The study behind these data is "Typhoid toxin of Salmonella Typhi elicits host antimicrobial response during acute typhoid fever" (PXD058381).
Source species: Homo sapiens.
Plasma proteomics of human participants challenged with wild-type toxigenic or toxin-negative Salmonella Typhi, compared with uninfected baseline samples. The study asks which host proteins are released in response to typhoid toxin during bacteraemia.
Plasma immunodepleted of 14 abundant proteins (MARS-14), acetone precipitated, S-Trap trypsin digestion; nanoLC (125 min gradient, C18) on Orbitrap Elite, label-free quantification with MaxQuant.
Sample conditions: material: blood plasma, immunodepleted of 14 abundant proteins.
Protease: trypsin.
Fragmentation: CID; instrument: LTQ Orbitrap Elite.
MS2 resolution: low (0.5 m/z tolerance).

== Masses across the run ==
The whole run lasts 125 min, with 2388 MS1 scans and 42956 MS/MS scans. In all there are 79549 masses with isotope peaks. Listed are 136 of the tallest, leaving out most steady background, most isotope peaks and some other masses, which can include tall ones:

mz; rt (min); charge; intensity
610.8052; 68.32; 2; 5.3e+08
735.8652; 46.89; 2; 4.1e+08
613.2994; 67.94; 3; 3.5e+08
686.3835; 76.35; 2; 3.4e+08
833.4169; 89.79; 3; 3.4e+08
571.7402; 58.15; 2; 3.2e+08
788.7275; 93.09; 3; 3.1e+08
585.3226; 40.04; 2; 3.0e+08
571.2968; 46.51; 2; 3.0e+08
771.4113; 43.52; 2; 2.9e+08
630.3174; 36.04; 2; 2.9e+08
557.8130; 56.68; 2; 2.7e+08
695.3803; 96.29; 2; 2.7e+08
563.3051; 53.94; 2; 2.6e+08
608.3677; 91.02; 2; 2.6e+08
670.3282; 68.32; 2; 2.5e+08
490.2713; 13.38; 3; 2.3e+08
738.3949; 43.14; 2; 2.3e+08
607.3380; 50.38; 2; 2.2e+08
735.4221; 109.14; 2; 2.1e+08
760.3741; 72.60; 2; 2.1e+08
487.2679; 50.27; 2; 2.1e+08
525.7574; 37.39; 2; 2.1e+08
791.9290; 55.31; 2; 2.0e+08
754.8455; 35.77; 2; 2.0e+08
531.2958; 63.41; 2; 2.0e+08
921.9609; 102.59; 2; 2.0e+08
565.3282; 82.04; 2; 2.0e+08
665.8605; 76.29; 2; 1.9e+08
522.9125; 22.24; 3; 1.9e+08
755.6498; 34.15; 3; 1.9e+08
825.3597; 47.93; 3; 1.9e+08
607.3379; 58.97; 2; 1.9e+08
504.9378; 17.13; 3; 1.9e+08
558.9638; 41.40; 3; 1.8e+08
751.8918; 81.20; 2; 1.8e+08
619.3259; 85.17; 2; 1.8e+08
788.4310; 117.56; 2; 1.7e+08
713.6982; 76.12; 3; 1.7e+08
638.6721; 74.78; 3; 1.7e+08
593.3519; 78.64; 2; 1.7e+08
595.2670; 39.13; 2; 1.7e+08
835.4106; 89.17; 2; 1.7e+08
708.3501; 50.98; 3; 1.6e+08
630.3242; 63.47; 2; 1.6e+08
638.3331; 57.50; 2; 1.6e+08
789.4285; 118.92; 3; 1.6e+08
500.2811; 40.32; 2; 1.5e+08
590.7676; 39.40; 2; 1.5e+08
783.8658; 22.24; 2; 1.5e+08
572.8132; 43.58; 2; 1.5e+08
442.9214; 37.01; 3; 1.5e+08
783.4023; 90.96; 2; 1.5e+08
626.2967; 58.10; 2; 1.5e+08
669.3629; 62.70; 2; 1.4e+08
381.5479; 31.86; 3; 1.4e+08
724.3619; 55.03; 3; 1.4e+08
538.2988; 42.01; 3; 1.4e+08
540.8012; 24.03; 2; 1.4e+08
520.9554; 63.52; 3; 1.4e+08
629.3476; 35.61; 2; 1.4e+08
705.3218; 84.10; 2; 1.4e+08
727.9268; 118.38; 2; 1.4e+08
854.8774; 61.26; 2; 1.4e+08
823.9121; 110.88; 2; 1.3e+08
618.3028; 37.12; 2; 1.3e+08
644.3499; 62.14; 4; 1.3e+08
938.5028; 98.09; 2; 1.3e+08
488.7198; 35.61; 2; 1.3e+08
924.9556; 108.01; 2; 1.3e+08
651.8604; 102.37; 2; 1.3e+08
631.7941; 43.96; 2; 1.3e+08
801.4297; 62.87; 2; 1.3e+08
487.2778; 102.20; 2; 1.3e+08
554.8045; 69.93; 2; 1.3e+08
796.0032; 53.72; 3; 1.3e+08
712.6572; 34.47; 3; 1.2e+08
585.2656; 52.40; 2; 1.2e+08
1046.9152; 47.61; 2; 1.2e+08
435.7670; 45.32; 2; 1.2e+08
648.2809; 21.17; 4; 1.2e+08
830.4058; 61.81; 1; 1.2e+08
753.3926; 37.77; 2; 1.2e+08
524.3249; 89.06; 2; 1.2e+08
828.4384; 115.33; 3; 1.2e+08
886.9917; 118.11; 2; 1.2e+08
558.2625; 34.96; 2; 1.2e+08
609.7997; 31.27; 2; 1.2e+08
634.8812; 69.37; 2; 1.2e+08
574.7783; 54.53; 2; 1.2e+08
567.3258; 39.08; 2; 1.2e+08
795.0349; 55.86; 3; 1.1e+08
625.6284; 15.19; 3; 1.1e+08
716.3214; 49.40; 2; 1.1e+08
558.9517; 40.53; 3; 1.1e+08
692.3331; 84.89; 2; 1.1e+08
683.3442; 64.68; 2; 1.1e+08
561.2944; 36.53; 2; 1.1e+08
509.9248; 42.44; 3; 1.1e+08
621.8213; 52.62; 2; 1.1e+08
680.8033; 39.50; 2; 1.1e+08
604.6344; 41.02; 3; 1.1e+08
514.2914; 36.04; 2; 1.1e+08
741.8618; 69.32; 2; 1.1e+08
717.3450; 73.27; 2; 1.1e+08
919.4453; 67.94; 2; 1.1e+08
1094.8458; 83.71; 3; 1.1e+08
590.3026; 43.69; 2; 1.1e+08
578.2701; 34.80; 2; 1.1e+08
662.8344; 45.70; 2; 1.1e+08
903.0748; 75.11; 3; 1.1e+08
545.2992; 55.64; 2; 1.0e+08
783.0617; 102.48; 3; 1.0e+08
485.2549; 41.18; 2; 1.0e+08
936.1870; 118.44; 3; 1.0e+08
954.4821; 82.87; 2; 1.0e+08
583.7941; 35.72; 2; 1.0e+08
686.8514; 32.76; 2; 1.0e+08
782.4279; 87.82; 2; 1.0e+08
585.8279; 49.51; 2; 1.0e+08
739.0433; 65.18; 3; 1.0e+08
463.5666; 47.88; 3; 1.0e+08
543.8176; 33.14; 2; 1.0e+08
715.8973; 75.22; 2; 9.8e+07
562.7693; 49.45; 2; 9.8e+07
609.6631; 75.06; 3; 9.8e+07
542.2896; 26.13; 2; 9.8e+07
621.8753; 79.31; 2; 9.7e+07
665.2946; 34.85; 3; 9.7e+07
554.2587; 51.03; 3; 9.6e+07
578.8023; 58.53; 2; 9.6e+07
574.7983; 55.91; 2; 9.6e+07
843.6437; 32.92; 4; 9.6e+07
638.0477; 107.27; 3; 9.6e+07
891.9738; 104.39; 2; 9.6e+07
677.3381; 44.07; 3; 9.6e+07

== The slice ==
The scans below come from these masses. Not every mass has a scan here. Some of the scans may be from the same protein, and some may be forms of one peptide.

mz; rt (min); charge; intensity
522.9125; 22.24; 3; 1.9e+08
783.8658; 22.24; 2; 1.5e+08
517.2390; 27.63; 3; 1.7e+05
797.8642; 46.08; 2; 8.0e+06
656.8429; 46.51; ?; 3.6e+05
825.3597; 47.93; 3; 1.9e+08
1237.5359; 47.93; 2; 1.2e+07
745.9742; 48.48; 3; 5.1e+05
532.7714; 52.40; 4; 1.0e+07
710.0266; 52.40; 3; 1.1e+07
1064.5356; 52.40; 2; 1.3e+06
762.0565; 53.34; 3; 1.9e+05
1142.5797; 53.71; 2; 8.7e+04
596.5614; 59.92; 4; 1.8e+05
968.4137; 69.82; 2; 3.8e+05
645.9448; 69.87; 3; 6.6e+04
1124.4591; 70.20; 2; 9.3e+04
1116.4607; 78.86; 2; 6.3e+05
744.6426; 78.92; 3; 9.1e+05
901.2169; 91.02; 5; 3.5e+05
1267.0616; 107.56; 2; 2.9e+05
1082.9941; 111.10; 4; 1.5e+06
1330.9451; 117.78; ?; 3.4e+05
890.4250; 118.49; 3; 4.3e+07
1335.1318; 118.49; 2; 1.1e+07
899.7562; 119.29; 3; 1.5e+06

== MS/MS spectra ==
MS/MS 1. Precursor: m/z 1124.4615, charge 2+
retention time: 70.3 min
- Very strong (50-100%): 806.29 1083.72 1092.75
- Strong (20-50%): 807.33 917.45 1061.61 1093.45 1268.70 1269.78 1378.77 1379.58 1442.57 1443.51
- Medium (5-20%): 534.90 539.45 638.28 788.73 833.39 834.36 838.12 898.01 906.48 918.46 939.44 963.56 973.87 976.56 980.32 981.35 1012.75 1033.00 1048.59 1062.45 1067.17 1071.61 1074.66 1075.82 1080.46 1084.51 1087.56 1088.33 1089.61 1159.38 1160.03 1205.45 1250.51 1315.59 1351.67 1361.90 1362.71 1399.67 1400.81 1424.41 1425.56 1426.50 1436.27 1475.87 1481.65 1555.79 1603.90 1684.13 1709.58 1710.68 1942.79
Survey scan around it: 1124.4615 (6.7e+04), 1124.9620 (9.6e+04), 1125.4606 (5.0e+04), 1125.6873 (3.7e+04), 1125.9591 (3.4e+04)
Peak labels: {"806.29": "y(7)+", "1442.57": "b(12)+", "1268.70": "y(11)+", "1443.51": "b(12)+ 13C", "807.33": "y(7)+ 13C", "1269.78": "y(11)+ 13C", "917.45": "y(8)-NH3+", "980.32": "b(8)+", "1603.90": "y(14)+", "1399.67": "y(12)+", "1250.51": "y(11)-H2O+", "1710.68": "b(15)+ 13C", "1709.58": "b(15)+", "539.45": "y(4)+", "1425.56": "b(12)-NH3+", "1424.41": "b(12)-H2O+", "976.56": "y(17)++", "1400.81": "y(12)+ 13C", "1087.56": "y(10)-H2O+", "963.56": "b(8)-NH3+", "1048.59": "y(9)+", "1426.50": "b(12)-NH3+ 13C", "918.46": "y(8)-NH3+ 13C"}
Proposed sequence: (fo)-MHSM(ox)NGFMYGNQPGLTMC(cam)K - outside chance; else (fo)-M(ox)HSMNGFMYGNQPGLTMC(cam)K - outside chance
The peaks do not settle the modification site.
From: Ceruloplasmin (CP, P00450), if the peptide is right

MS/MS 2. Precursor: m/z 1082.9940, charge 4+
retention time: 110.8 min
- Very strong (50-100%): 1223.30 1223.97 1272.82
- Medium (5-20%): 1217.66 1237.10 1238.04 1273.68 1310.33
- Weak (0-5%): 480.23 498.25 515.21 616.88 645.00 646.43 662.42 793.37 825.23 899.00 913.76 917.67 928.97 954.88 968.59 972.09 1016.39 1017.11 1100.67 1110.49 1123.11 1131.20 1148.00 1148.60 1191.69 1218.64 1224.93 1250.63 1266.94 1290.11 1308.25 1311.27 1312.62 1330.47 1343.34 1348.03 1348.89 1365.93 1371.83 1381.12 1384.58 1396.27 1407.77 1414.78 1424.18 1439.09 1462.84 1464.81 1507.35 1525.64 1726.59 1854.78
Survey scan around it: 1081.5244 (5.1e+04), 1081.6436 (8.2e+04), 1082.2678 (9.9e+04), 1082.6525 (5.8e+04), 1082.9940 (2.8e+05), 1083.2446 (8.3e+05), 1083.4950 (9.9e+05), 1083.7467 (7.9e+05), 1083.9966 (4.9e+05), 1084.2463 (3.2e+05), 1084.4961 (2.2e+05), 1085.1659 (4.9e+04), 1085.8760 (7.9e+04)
Peak labels: {"1223.30": "y(32)+++ or y(11)+", "1237.10": "y(22)++", "1310.33": "y(34)+++", "825.23": "y(22)+++", "662.42": "b(6)+", "1371.83": "y(36)+++", "515.21": "b(5)+", "1330.47": "y(23)++", "1348.03": "y(35)+++", "1131.20": "y(20)++"}
Proposed sequence: DTANLFPQTSLTLHMWPDTEGTFNVEC(cam)LTTDHYTGGMK - probable
From: Ceruloplasmin (CP, P00450)

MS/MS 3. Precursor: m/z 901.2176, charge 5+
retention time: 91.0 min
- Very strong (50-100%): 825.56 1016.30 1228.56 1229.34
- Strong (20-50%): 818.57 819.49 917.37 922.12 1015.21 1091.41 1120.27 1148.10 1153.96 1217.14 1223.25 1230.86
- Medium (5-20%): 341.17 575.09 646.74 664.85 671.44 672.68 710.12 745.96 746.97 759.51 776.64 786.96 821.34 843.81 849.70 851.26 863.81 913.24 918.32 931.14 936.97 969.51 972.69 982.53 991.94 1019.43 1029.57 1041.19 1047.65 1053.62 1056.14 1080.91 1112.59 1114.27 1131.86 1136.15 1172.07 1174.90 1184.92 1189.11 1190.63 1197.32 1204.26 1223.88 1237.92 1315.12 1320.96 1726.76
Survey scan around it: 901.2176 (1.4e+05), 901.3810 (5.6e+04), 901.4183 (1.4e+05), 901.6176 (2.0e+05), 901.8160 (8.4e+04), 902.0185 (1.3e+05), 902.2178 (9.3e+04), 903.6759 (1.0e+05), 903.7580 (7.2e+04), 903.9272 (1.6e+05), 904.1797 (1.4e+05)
Peak labels: {"1229.34": "y(32)+++", "825.56": "y(22)+++", "1153.96": "y(30)+++", "922.12": "b(16)++", "1091.41": "y(28)+++", "818.57": "b(7)+", "1015.21": "b(17)++", "1120.27": "y(29)+++", "1237.92": "y(22)++", "671.44": "b(6)+", "1131.86": "y(20)++ or b(29)+++", "1080.91": "y(19)++", "843.81": "b(22)+++", "1726.76": "y(15)+", "1189.11": "y(21)++", "1223.88": "y(11)+", "982.53": "y(25)+++", "1053.62": "y(27)+++", "1315.12": "b(23)++"}
Proposed sequence: RDTANLFPQTSLTLHM(ox)WPDTEGTFN(deam)VEC(cam)LTTDHYTGGMK - uncertain; else RDTANLFPQTSLTLHM(ox)WPDTEGTFNVEC(cam)LTTDHYTGGMK picked at isotope +1 - outside chance
Either deamidation, or the instrument picked a heavier isotope.
From: Ceruloplasmin (CP, P00450), if the peptide is right

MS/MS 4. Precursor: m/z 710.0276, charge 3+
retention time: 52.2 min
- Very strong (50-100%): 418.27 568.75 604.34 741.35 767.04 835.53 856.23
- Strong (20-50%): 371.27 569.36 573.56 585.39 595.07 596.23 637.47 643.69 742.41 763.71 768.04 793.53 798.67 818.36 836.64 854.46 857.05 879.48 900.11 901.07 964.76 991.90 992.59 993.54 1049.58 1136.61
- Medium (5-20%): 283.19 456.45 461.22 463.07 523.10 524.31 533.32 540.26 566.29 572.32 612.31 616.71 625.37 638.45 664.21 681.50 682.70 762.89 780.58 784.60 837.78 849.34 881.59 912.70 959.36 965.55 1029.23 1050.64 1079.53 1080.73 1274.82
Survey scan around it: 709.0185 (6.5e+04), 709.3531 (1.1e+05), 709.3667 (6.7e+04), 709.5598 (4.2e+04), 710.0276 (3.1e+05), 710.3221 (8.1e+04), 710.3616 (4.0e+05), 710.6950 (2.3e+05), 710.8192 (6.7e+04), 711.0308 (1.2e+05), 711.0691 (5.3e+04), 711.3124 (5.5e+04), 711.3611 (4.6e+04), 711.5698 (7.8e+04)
Peak labels: {"856.23": "b(16)++", "767.04": "y(15)++", "741.35": "y(7)+", "835.53": "y(16)++", "568.75": "y(11)++", "418.27": "y(4)+", "604.34": "y(6)+", "879.48": "b(8)+", "991.90": "b(19)++", "854.46": "y(8)+", "992.59": "b(9)+", "1049.58": "b(10)+", "900.11": "y(17)++", "964.76": "y(18)++", "742.41": "y(7)+ 13C", "643.69": "y(18)+++", "1136.61": "y(11)+", "371.27": "y(7)++", "798.67": "b(15)++", "540.26": "y(10)++", "533.32": "y(5)+", "1050.64": "b(10)+ 13C", "1079.53": "y(10)+", "625.37": "y(12)++", "1274.82": "b(12)+", "1029.23": "y(19)++", "762.89": "b(14)++"}
Proposed sequence: AEEEHLGILGPQLHADVGDK - secure
From: Ceruloplasmin (CP, P00450)

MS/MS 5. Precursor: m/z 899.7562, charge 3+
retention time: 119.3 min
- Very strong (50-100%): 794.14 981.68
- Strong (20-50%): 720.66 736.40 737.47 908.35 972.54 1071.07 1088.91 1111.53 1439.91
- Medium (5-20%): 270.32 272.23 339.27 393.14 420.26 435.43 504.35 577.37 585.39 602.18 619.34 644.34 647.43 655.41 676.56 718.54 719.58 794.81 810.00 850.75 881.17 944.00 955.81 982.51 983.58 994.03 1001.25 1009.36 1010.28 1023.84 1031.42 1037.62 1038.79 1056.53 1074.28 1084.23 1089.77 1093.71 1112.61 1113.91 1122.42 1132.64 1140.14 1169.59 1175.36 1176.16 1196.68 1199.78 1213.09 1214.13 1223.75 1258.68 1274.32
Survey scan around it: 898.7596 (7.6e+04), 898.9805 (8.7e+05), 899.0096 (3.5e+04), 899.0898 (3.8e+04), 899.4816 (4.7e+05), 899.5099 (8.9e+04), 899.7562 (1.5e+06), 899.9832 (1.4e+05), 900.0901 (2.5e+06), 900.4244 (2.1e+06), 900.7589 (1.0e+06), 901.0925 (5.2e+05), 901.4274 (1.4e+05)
Peak labels: {"981.68": "y(16)++", "794.14": "y(13)++", "908.35": "y(15)++", "1088.91": "y(18)++", "736.40": "b(7)+", "1111.53": "b(10)+", "1439.91": "y(12)+", "972.54": "y(16)-H2O++", "720.66": "y(12)++", "1001.25": "b(18)-H2O++", "1140.14": "b(20)++", "1031.42": "y(17)++", "1258.68": "b(11)+", "504.35": "b(5)-H2O+", "850.75": "y(14)++", "435.43": "b(4)+", "619.34": "b(6)-H2O+", "272.23": "y(2)+", "1112.61": "b(10)+ 13C"}
Proposed sequence: (fo)-GVYSSDVFDIFPGTYQTLEMFPR - outside chance
From: Ceruloplasmin (CP, P00450), if the peptide is right

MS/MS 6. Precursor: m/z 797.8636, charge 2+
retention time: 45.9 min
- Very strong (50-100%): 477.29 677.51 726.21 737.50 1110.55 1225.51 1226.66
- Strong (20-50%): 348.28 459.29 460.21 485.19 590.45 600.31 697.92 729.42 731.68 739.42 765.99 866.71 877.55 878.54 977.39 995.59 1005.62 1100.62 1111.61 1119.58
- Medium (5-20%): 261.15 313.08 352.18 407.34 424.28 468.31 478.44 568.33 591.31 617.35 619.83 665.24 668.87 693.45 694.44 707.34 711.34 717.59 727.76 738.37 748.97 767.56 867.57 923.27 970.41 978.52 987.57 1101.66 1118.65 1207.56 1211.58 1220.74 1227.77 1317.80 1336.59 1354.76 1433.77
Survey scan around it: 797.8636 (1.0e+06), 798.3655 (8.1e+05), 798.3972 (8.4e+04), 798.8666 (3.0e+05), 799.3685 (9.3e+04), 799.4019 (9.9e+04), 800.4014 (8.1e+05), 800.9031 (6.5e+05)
Peak labels: {"1225.51": "y(10)+", "737.50": "y(6)+", "477.29": "y(4)+", "677.51": "y(11)++", "1110.55": "y(9)+", "1226.66": "y(10)+ 13C", "348.28": "y(3)+", "600.31": "b(5)+", "485.19": "b(4)+", "1005.62": "b(8)+", "866.71": "y(7)+", "459.29": "y(4)-H2O+", "995.59": "y(8)+", "1111.61": "y(9)+ 13C", "590.45": "y(5)+", "729.42": "b(6)+", "1100.62": "b(9)-H2O+", "987.57": "b(8)-H2O+", "1118.65": "b(9)+", "261.15": "y(2)+", "867.57": "y(7)+ 13C", "738.37": "y(6)+ 13C", "711.34": "b(6)-H2O+", "1101.66": "b(9)-H2O+ 13C", "1207.56": "y(10)-H2O+", "468.31": "b(4)-NH3+", "478.44": "y(4)+ 13C"}
Proposed sequence: (fo)-VNKDDEEFIESNK - probable
From: Ceruloplasmin (CP, P00450)

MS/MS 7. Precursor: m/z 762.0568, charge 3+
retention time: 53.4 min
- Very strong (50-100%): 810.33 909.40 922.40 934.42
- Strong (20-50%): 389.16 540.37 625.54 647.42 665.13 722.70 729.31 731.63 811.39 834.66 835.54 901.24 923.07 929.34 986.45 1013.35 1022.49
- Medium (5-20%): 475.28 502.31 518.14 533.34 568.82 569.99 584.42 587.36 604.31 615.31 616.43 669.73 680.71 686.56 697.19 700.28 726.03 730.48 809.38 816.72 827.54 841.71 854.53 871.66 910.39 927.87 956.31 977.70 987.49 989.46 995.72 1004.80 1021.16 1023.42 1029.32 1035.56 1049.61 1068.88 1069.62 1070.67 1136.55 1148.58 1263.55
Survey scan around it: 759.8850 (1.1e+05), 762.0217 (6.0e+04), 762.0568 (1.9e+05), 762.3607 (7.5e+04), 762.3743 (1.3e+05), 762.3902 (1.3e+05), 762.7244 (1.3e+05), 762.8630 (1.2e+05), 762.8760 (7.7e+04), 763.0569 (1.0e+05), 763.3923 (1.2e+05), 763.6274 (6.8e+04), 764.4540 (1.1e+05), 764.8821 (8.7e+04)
Compared with scan 4, this peptide measures about 156.09 Da heavier. Recurring here: scan 4's y(6)+, y(8)+, y(10)++, y(11)+, y(11)++, y(12)++, y(16)++ and y(19)++. Shifted by that mass, divided by the ion's charge: that scan's b(8)+ to 1035.56 (b(9)+ here), b(9)+ to 1148.58 (b(10)+ here), b(16)++ to 934.42 (b(17)++ here), b(19)++ to 1069.62 (b(20)++ here).
Peak labels: {"934.42": "b(17)++", "922.40": "b(8)+", "835.54": "y(16)++", "625.54": "y(12)++", "540.37": "y(10)++", "1148.58": "b(10)+", "1035.56": "b(9)+", "1136.55": "y(11)+", "615.31": "b(5)+", "1029.32": "y(19)++", "686.56": "y(19)+++", "568.82": "y(11)++", "587.36": "y(6)-NH3+ or a(5)+", "604.31": "y(6)+", "1069.62": "b(20)++", "533.34": "y(5)+", "854.53": "y(8)+"}
Proposed sequence: K(fo)AEEEHLGILGPQLHADVGDK - uncertain; else (fo)-KAEEEHLGILGPQLHADVGDK - outside chance
The peaks do not settle the modification site.
From: Ceruloplasmin (CP, P00450), if the peptide is right

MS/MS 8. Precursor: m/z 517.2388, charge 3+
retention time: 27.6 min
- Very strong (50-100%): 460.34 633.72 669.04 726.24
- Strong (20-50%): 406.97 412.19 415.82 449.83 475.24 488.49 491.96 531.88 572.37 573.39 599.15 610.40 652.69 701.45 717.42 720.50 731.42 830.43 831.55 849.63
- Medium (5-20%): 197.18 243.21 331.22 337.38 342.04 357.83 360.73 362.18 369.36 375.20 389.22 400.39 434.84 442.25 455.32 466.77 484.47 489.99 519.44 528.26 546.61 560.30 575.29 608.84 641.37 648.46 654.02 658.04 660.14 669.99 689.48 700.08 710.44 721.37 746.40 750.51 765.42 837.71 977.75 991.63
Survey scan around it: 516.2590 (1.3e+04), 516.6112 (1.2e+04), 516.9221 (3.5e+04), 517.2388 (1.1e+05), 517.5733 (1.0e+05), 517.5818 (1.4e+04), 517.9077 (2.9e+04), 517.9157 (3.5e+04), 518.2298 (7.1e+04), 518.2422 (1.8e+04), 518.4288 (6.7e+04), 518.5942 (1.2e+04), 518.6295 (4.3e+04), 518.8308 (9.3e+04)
Peak labels: {"460.34": "y(4)+", "726.24": "y(12)++", "669.04": "y(11)++", "573.39": "y(5)+", "720.50": "y(6)+", "701.45": "b(6)+", "406.97": "b(7)-H2O++", "830.43": "b(7)+", "415.82": "b(7)++", "610.40": "b(10)++", "572.37": "b(5)+", "331.22": "y(3)+", "442.25": "y(4)-H2O+", "721.37": "y(6)+ 13C", "360.73": "y(6)++", "197.18": "b(2)-NH3+", "489.99": "y(8)++", "654.02": "b(11)++"}
Proposed sequence: VNKDDEEFIESN(-nh3)K - favoured
From: Ceruloplasmin (CP, P00450), if the peptide is right

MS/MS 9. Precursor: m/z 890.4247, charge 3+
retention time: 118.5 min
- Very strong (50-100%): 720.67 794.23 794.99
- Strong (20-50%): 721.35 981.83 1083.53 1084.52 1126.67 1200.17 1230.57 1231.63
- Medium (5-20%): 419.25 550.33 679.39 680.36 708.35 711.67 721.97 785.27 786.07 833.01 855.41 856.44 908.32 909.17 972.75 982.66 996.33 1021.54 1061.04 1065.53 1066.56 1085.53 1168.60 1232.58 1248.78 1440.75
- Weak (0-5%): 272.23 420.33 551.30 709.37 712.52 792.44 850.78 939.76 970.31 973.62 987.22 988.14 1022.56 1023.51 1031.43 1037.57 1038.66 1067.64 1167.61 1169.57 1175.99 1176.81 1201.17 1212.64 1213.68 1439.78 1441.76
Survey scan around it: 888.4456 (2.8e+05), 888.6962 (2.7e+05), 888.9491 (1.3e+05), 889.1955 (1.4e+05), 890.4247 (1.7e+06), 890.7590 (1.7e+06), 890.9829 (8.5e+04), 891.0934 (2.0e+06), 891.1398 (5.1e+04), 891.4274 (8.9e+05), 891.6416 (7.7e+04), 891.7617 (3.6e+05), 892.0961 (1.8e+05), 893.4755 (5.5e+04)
Peak labels: {"794.23": "y(13)++", "720.67": "y(12)++", "1083.53": "b(10)+", "1084.52": "b(10)+ 13C", "981.83": "y(16)++", "1230.57": "b(11)+", "1231.63": "b(11)+ 13C", "785.27": "y(13)-H2O++ or y(13)-NH3++", "679.39": "y(5)+", "908.32": "y(15)++", "1065.53": "b(10)-H2O+", "419.25": "y(3)+", "1021.54": "y(8)+", "708.35": "b(7)+", "550.33": "y(4)+", "855.41": "b(8)+", "1022.56": "y(8)+ 13C", "970.31": "b(9)+", "792.44": "y(6)+", "1212.64": "b(11)-H2O+", "1439.78": "y(12)+", "1167.61": "y(9)-NH3+", "1213.68": "b(11)-H2O+ 13C", "272.23": "y(2)+", "420.33": "y(3)+ 13C", "709.37": "b(7)+ 13C"}
Proposed sequence: GVYSSDVFDIFPGTYQTLEMFPR - secure
From: Ceruloplasmin (CP, P00450)

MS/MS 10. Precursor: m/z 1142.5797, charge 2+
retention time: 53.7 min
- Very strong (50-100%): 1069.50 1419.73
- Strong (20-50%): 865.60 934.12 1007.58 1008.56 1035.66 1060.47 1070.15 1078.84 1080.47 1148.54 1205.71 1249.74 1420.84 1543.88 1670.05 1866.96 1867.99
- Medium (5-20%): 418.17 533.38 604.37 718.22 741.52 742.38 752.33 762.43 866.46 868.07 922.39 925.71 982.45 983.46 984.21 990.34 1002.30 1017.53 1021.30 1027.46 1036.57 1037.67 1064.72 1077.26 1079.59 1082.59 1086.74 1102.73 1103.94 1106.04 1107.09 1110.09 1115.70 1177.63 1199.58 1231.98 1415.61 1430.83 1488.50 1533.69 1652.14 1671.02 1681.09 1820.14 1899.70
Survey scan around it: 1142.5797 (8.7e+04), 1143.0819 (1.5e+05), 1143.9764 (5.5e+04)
Peak labels: {"1069.50": "b(20)++", "1419.73": "y(14)+", "1035.66": "b(9)+", "1543.88": "b(14)+", "934.12": "b(17)++", "1249.74": "y(12)+", "1007.58": "a(9)+", "1205.71": "b(11)+", "865.60": "b(7)+", "1148.54": "b(10)+", "1866.96": "b(17)+", "1420.84": "y(14)+ 13C", "1867.99": "b(17)+ 13C", "1670.05": "y(16)+", "604.37": "y(6)+", "922.39": "b(8)+", "752.33": "b(6)+", "533.38": "y(5)+", "1430.83": "b(13)+", "1017.53": "b(9)-H2O+", "741.52": "y(7)+", "982.45": "y(9)+", "1064.72": "y(20)++", "1671.02": "y(16)+ 13C", "1681.09": "b(15)+", "1036.57": "b(9)+ 13C", "866.46": "b(7)+ 13C", "418.17": "y(4)+"}
Proposed sequence: (fo)-KAEEEHLGILGPQLHADVGDK - uncertain; else K(fo)AEEEHLGILGPQLHADVGDK - outside chance
The peaks do not settle the modification site.
From: Ceruloplasmin (CP, P00450), if the peptide is right

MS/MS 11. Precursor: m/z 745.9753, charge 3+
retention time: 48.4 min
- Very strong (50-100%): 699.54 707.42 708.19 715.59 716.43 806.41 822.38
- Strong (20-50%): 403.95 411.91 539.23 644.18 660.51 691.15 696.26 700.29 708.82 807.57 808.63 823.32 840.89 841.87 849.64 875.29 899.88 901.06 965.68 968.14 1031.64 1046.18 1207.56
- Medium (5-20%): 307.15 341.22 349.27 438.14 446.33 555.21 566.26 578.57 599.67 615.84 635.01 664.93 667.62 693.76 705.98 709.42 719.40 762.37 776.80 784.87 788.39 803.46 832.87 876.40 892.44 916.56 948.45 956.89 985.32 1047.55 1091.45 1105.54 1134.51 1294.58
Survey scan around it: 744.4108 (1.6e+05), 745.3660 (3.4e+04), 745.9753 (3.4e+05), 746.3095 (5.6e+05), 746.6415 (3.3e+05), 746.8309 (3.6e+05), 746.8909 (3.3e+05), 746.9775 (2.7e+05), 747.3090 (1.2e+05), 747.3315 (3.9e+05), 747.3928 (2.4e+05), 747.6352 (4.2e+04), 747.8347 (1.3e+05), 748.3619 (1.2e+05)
Peak labels: {"806.41": "y(7)+", "716.43": "y(12)++", "715.59": "b(12)++", "849.64": "b(15)++", "539.23": "y(4)+", "965.68": "b(17)++", "807.57": "y(7)+ 13C", "968.14": "b(8)+", "899.88": "b(16)++", "875.29": "y(15)++", "438.14": "y(3)+", "307.15": "y(2)+", "566.26": "b(9)++", "788.39": "y(7)-H2O+ or b(7)-NH3+", "635.01": "y(11)++", "1105.54": "y(10)+"}
Proposed sequence: MHSMNGFM(diox)YGNQPGLTMC(cam)K - uncertain; else MHSM(diox)NGFMYGNQPGLTMC(cam)K - outside chance; else M(diox)HSMNGFMYGNQPGLTMC(cam)K - outside chance
The peaks do not settle the modification site.
From: Ceruloplasmin (CP, P00450)

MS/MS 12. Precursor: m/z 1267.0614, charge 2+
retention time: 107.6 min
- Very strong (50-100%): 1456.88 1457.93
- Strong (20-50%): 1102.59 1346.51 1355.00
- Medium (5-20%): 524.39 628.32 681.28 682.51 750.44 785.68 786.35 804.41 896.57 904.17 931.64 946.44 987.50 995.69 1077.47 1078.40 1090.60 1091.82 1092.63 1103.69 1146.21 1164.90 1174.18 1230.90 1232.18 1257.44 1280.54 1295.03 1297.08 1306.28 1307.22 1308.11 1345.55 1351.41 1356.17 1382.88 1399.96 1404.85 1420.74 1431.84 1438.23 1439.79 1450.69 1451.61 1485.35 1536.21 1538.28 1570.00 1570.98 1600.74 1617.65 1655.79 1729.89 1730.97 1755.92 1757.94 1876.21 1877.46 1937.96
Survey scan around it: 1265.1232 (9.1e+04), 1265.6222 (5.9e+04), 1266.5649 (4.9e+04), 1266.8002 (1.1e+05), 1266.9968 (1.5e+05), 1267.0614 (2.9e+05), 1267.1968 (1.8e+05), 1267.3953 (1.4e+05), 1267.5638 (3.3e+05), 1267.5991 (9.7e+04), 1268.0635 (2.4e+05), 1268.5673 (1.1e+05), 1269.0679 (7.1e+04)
Peak labels: {"1456.88": "y(12)+", "1457.93": "y(12)+ 13C", "1102.59": "y(9)+", "1729.89": "y(14)+", "1570.00": "y(13)+", "1077.47": "b(11)+", "1570.98": "y(13)+ 13C", "786.35": "b(9)-H2O+", "785.68": "y(13)++", "946.44": "b(10)-H2O+", "804.41": "b(9)+", "1730.97": "y(14)+ 13C", "628.32": "b(7)-H2O+", "1431.84": "b(14)+", "1757.94": "b(16)+", "1439.79": "y(12)-NH3+", "1078.40": "b(11)+ 13C", "1103.69": "y(9)+ 13C"}
Proposed sequence: (fo)-SGAGTEDSAC(cam)IPWAYYSTVDQVK - outside chance
From: Ceruloplasmin (CP, P00450), if the peptide is right

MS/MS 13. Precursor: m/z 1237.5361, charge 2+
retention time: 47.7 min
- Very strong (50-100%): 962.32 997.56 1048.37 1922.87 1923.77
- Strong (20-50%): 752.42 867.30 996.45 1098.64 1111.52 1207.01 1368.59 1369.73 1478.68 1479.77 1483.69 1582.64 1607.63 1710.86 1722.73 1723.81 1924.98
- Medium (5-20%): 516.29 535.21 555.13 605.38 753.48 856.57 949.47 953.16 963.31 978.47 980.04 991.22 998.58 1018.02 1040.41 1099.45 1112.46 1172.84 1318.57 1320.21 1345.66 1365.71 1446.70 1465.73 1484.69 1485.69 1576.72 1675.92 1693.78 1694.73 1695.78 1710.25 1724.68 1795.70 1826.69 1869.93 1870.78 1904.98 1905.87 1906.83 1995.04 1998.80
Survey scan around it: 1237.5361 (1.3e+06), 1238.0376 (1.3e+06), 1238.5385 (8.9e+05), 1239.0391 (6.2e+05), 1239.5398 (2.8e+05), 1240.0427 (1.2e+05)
Peak labels: {"1922.87": "y(16)+", "1923.77": "y(16)+ 13C", "962.32": "y(16)++", "997.56": "y(17)++", "1048.37": "y(18)++", "1098.64": "y(19)++", "752.42": "y(6)+", "996.45": "y(8)+", "1478.68": "b(13)+", "1368.59": "y(11)+", "1369.73": "y(11)+ 13C", "867.30": "y(7)+", "1111.52": "y(9)+", "1582.64": "y(13)+", "1722.73": "b(15)+", "1479.77": "b(13)+ 13C", "1710.86": "y(14)+", "1483.69": "y(12)+", "1607.63": "b(14)+", "1905.87": "y(16)-NH3+", "1694.73": "a(15)+", "1112.46": "y(9)+ 13C", "1906.83": "y(16)-NH3+ 13C", "1484.69": "y(12)+ 13C", "753.48": "y(6)+ 13C", "1465.73": "y(12)-H2O+", "605.38": "y(5)+", "535.21": "b(5)-NH3+", "1870.78": "b(16)+ 13C", "1345.66": "b(12)-H2O+", "1869.93": "b(16)+", "1693.78": "y(14)-NH3+", "978.47": "y(8)-H2O+"}
Proposed sequence: MFTTAPDQVDKEDEDFQESNK - secure
From: Ceruloplasmin (CP, P00450)

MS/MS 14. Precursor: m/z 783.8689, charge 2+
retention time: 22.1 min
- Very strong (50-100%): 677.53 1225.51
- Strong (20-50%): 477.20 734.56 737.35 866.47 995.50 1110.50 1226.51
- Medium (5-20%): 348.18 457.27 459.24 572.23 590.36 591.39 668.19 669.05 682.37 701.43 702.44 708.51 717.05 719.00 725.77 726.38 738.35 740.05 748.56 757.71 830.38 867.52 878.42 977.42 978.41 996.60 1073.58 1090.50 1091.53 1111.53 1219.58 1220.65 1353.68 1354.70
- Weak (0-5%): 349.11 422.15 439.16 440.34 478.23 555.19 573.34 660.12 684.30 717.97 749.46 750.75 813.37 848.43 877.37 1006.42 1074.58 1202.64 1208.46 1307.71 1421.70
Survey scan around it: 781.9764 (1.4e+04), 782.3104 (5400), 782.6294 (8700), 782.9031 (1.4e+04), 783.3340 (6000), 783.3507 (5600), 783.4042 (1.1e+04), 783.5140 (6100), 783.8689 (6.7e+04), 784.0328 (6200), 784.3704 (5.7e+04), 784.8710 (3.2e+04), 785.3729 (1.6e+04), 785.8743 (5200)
Against scan 6, this peptide measures about 27.99 Da lighter. Recurring here: that scan's y(4)+, y(5)+, y(6)+, y(7)+, y(8)+, y(9)+, y(10)+ and y(11)++. Shifted by that mass: scan 6's b(4)+ to 457.27, b(5)+ to 572.23, b(6)+ to 701.43, b(8)+ to 977.42, b(9)+ to 1090.50.
Peak labels: {"677.53": "y(11)++", "1225.51": "y(10)+", "734.56": "y(12)++", "1226.51": "y(10)+ 13C", "995.50": "y(8)+", "1110.50": "y(9)+", "737.35": "y(6)+", "477.20": "y(4)+", "866.47": "y(7)+", "1090.50": "b(9)+", "348.18": "y(3)+", "1111.53": "y(9)+ 13C", "590.36": "y(5)+", "572.23": "b(5)+", "1219.58": "b(10)+", "996.60": "y(8)+ 13C", "977.42": "b(8)+", "1353.68": "y(11)+", "1091.53": "b(9)+ 13C", "830.38": "b(7)+", "1073.58": "b(9)-NH3+", "867.52": "y(7)+ 13C", "738.35": "y(6)+ 13C", "459.24": "y(4)-H2O+", "1220.65": "b(10)+ 13C", "701.43": "b(6)+", "1354.70": "y(11)+ 13C", "457.27": "b(4)+", "591.39": "y(5)+ 13C", "848.43": "y(7)-H2O+", "440.34": "b(4)-NH3+", "1208.46": "y(10)-NH3+", "1202.64": "b(10)-NH3+", "813.37": "b(7)-NH3+", "1074.58": "b(9)-NH3+ 13C", "684.30": "b(6)-NH3+", "478.23": "y(4)+ 13C", "555.19": "b(5)-NH3+", "439.16": "b(4)-H2O+"}
Proposed sequence: VNKDDEEFIESNK - secure
From: Ceruloplasmin (CP, P00450)

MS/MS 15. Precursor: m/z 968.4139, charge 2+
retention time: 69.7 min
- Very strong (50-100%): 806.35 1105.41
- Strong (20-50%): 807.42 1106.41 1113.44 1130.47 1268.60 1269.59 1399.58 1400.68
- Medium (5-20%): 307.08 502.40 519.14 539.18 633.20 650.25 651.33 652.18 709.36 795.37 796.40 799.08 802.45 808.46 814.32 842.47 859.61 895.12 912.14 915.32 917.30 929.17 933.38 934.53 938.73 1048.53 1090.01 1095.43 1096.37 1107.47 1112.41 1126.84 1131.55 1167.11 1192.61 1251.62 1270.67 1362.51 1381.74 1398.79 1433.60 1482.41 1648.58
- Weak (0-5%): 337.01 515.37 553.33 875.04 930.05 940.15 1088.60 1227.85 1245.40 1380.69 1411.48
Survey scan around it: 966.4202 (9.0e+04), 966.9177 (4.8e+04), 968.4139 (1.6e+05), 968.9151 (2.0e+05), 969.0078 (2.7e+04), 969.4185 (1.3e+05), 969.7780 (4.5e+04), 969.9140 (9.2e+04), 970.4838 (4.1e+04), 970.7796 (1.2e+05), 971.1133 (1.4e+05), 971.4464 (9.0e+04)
Peak labels: {"806.35": "y(7)+", "1105.41": "y(10)+", "807.42": "y(7)+ 13C", "1268.60": "y(11)+", "1399.58": "y(12)+", "1106.41": "y(10)+ 13C", "1130.47": "b(10)+", "1113.44": "b(10)-NH3+", "1400.68": "y(12)+ 13C", "1269.59": "y(11)+ 13C", "934.53": "y(8)+", "917.30": "y(8)-NH3+", "539.18": "y(4)+", "1048.53": "y(9)+", "1131.55": "b(10)+ 13C", "802.45": "y(14)++", "652.18": "y(5)+", "1112.41": "b(10)-H2O+", "307.08": "y(2)+", "859.61": "y(15)++", "519.14": "b(5)-H2O+", "814.32": "b(7)-NH3+", "1251.62": "y(11)-NH3+", "651.33": "b(6)-NH3+", "709.36": "y(6)+", "650.25": "b(6)-H2O+", "1380.69": "b(13)-NH3+", "1088.60": "y(10)-NH3+", "553.33": "y(10)++"}
Proposed sequence: SMNGFMYGNQPGLTMC(cam)K - secure
From: Ceruloplasmin (CP, P00450)

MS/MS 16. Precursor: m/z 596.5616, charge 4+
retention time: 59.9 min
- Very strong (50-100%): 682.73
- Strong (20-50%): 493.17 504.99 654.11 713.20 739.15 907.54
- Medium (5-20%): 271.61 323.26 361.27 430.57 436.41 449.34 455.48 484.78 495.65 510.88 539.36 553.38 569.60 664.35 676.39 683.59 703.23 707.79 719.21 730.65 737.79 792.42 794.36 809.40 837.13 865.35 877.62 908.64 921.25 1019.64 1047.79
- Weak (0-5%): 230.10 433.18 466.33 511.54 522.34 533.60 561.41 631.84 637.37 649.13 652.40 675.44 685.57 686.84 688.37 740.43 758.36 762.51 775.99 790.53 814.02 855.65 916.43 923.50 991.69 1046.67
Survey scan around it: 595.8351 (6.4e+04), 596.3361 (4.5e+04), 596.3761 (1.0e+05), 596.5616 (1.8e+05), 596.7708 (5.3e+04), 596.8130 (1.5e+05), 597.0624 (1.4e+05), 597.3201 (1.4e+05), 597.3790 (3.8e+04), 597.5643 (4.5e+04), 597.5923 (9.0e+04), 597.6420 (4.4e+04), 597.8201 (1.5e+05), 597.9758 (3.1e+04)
Peak labels: {"682.73": "y(13)++", "493.17": "y(14)+++", "654.11": "y(12)++", "739.15": "y(14)++", "907.54": "b(8)+", "676.39": "y(19)+++", "436.41": "y(12)+++", "455.48": "y(13)+++", "908.64": "b(8)+ 13C", "719.21": "y(20)+++ or b(6)-H2O+", "794.36": "b(7)+"}
Proposed sequence: (fo)-AEEEHLGILGPQLHADVGDKVK - favoured
From: Ceruloplasmin (CP, P00450), if the peptide is right

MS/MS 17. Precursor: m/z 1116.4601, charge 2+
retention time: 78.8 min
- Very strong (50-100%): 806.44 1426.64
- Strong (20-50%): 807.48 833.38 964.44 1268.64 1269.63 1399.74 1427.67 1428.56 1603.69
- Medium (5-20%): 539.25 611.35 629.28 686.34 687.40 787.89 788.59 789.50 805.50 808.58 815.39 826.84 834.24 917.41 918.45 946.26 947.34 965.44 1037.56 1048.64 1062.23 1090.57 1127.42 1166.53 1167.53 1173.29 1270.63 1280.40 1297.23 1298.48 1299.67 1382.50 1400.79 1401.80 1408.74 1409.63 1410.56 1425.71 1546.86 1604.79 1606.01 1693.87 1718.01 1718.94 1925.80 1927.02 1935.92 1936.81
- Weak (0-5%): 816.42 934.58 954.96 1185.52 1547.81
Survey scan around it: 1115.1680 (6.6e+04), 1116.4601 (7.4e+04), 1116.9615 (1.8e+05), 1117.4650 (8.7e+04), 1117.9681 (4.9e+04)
Compared with scan 15, this peptide measures about 296.09 Da heavier. Recurring here: that scan's y(4)+, y(7)+, y(8)+, y(9)+, y(11)+ and y(12)+. Shifted by that mass: that scan's b(10)+ to 1426.64 (b(12)+ here).
Peak labels: {"806.44": "y(7)+", "1426.64": "b(12)+", "1268.64": "y(11)+", "1427.67": "b(12)+ 13C", "807.48": "y(7)+ 13C", "1399.74": "y(12)+", "964.44": "b(8)+", "1269.63": "y(11)+ 13C", "1603.69": "y(14)+", "833.38": "b(7)+", "686.34": "b(6)+", "1693.87": "b(15)+", "1400.79": "y(12)+ 13C", "1166.53": "b(10)-H2O+", "965.44": "b(8)+ 13C", "946.26": "b(8)-H2O+", "1408.74": "b(12)-H2O+", "1298.48": "b(11)+", "805.50": "a(7)+", "834.24": "b(7)+ 13C", "539.25": "y(4)+", "1127.42": "b(9)+", "789.50": "y(7)-NH3+", "1935.92": "y(17)+", "1546.86": "y(13)+", "687.40": "b(6)+ 13C", "1604.79": "y(14)+ 13C", "1936.81": "y(17)+ 13C", "1048.64": "y(9)+", "629.28": "b(5)+", "611.35": "b(5)-H2O+", "1280.40": "b(11)-H2O+", "788.59": "y(7)-H2O+", "917.41": "y(8)-NH3+", "1925.80": "b(17)+", "815.39": "b(7)-H2O+", "1299.67": "b(11)+ 13C", "1547.81": "y(13)+ 13C", "934.58": "y(8)+"}
Proposed sequence: (fo)-MHSMNGFMYGNQPGLTMC(cam)K - probable
From: Ceruloplasmin (CP, P00450)

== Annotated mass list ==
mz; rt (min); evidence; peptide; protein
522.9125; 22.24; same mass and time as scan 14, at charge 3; VNKDDEEFIESNK; CP
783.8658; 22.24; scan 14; VNKDDEEFIESNK; CP
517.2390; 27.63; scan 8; VNKDDEEFIESN(-nh3)K (uncertain); CP, if the peptide is right
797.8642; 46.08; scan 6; (fo)-VNKDDEEFIESNK; CP
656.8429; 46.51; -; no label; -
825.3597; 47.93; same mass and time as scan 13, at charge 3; MFTTAPDQVDKEDEDFQESNK; CP
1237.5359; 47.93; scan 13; MFTTAPDQVDKEDEDFQESNK; CP
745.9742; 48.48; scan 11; MHSMNGFM(diox)YGNQPGLTMC(cam)K (site uncertain); CP
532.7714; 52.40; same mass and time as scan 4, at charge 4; AEEEHLGILGPQLHADVGDK; CP
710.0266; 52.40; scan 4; AEEEHLGILGPQLHADVGDK; CP
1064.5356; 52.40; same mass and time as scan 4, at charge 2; AEEEHLGILGPQLHADVGDK; CP
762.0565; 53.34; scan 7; K(fo)AEEEHLGILGPQLHADVGDK (uncertain); CP, if the peptide is right
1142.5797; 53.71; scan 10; (fo)-KAEEEHLGILGPQLHADVGDK (only a guess); CP, if the peptide is right
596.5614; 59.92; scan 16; (fo)-AEEEHLGILGPQLHADVGDKVK (uncertain); CP, if the peptide is right
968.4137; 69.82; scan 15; SMNGFMYGNQPGLTMC(cam)K; CP
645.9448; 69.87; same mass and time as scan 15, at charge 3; SMNGFMYGNQPGLTMC(cam)K; CP
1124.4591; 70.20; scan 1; (fo)-MHSM(ox)NGFMYGNQPGLTMC(cam)K (only a guess); CP, if the peptide is right
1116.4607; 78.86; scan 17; (fo)-MHSMNGFMYGNQPGLTMC(cam)K; CP
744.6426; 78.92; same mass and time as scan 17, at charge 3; (fo)-MHSMNGFMYGNQPGLTMC(cam)K; CP
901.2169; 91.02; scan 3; RDTANLFPQTSLTLHM(ox)WPDTEGTFN(deam)VEC(cam)LTTDHYTGGMK (only a guess); CP, if the peptide is right
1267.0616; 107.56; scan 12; (fo)-SGAGTEDSAC(cam)IPWAYYSTVDQVK (only a guess); CP, if the peptide is right
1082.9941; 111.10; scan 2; DTANLFPQTSLTLHMWPDTEGTFNVEC(cam)LTTDHYTGGMK; CP
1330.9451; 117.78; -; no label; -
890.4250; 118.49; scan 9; GVYSSDVFDIFPGTYQTLEMFPR; CP
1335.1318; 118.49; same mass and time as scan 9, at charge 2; GVYSSDVFDIFPGTYQTLEMFPR; CP
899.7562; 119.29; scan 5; (fo)-GVYSSDVFDIFPGTYQTLEMFPR (only a guess); CP, if the peptide is right

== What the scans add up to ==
- Scans 2, 4, 6, 9, 11, 13, 14, 15 and 17: 7 peptides of Ceruloplasmin (CP, P00450). These scans cover residues 599-638, 673-710, 800-819, 945-957 and 1009-1031 of its 1065 residues. Scans 1, 3, 5, 7, 8, 10, 12 and 16 may belong here too.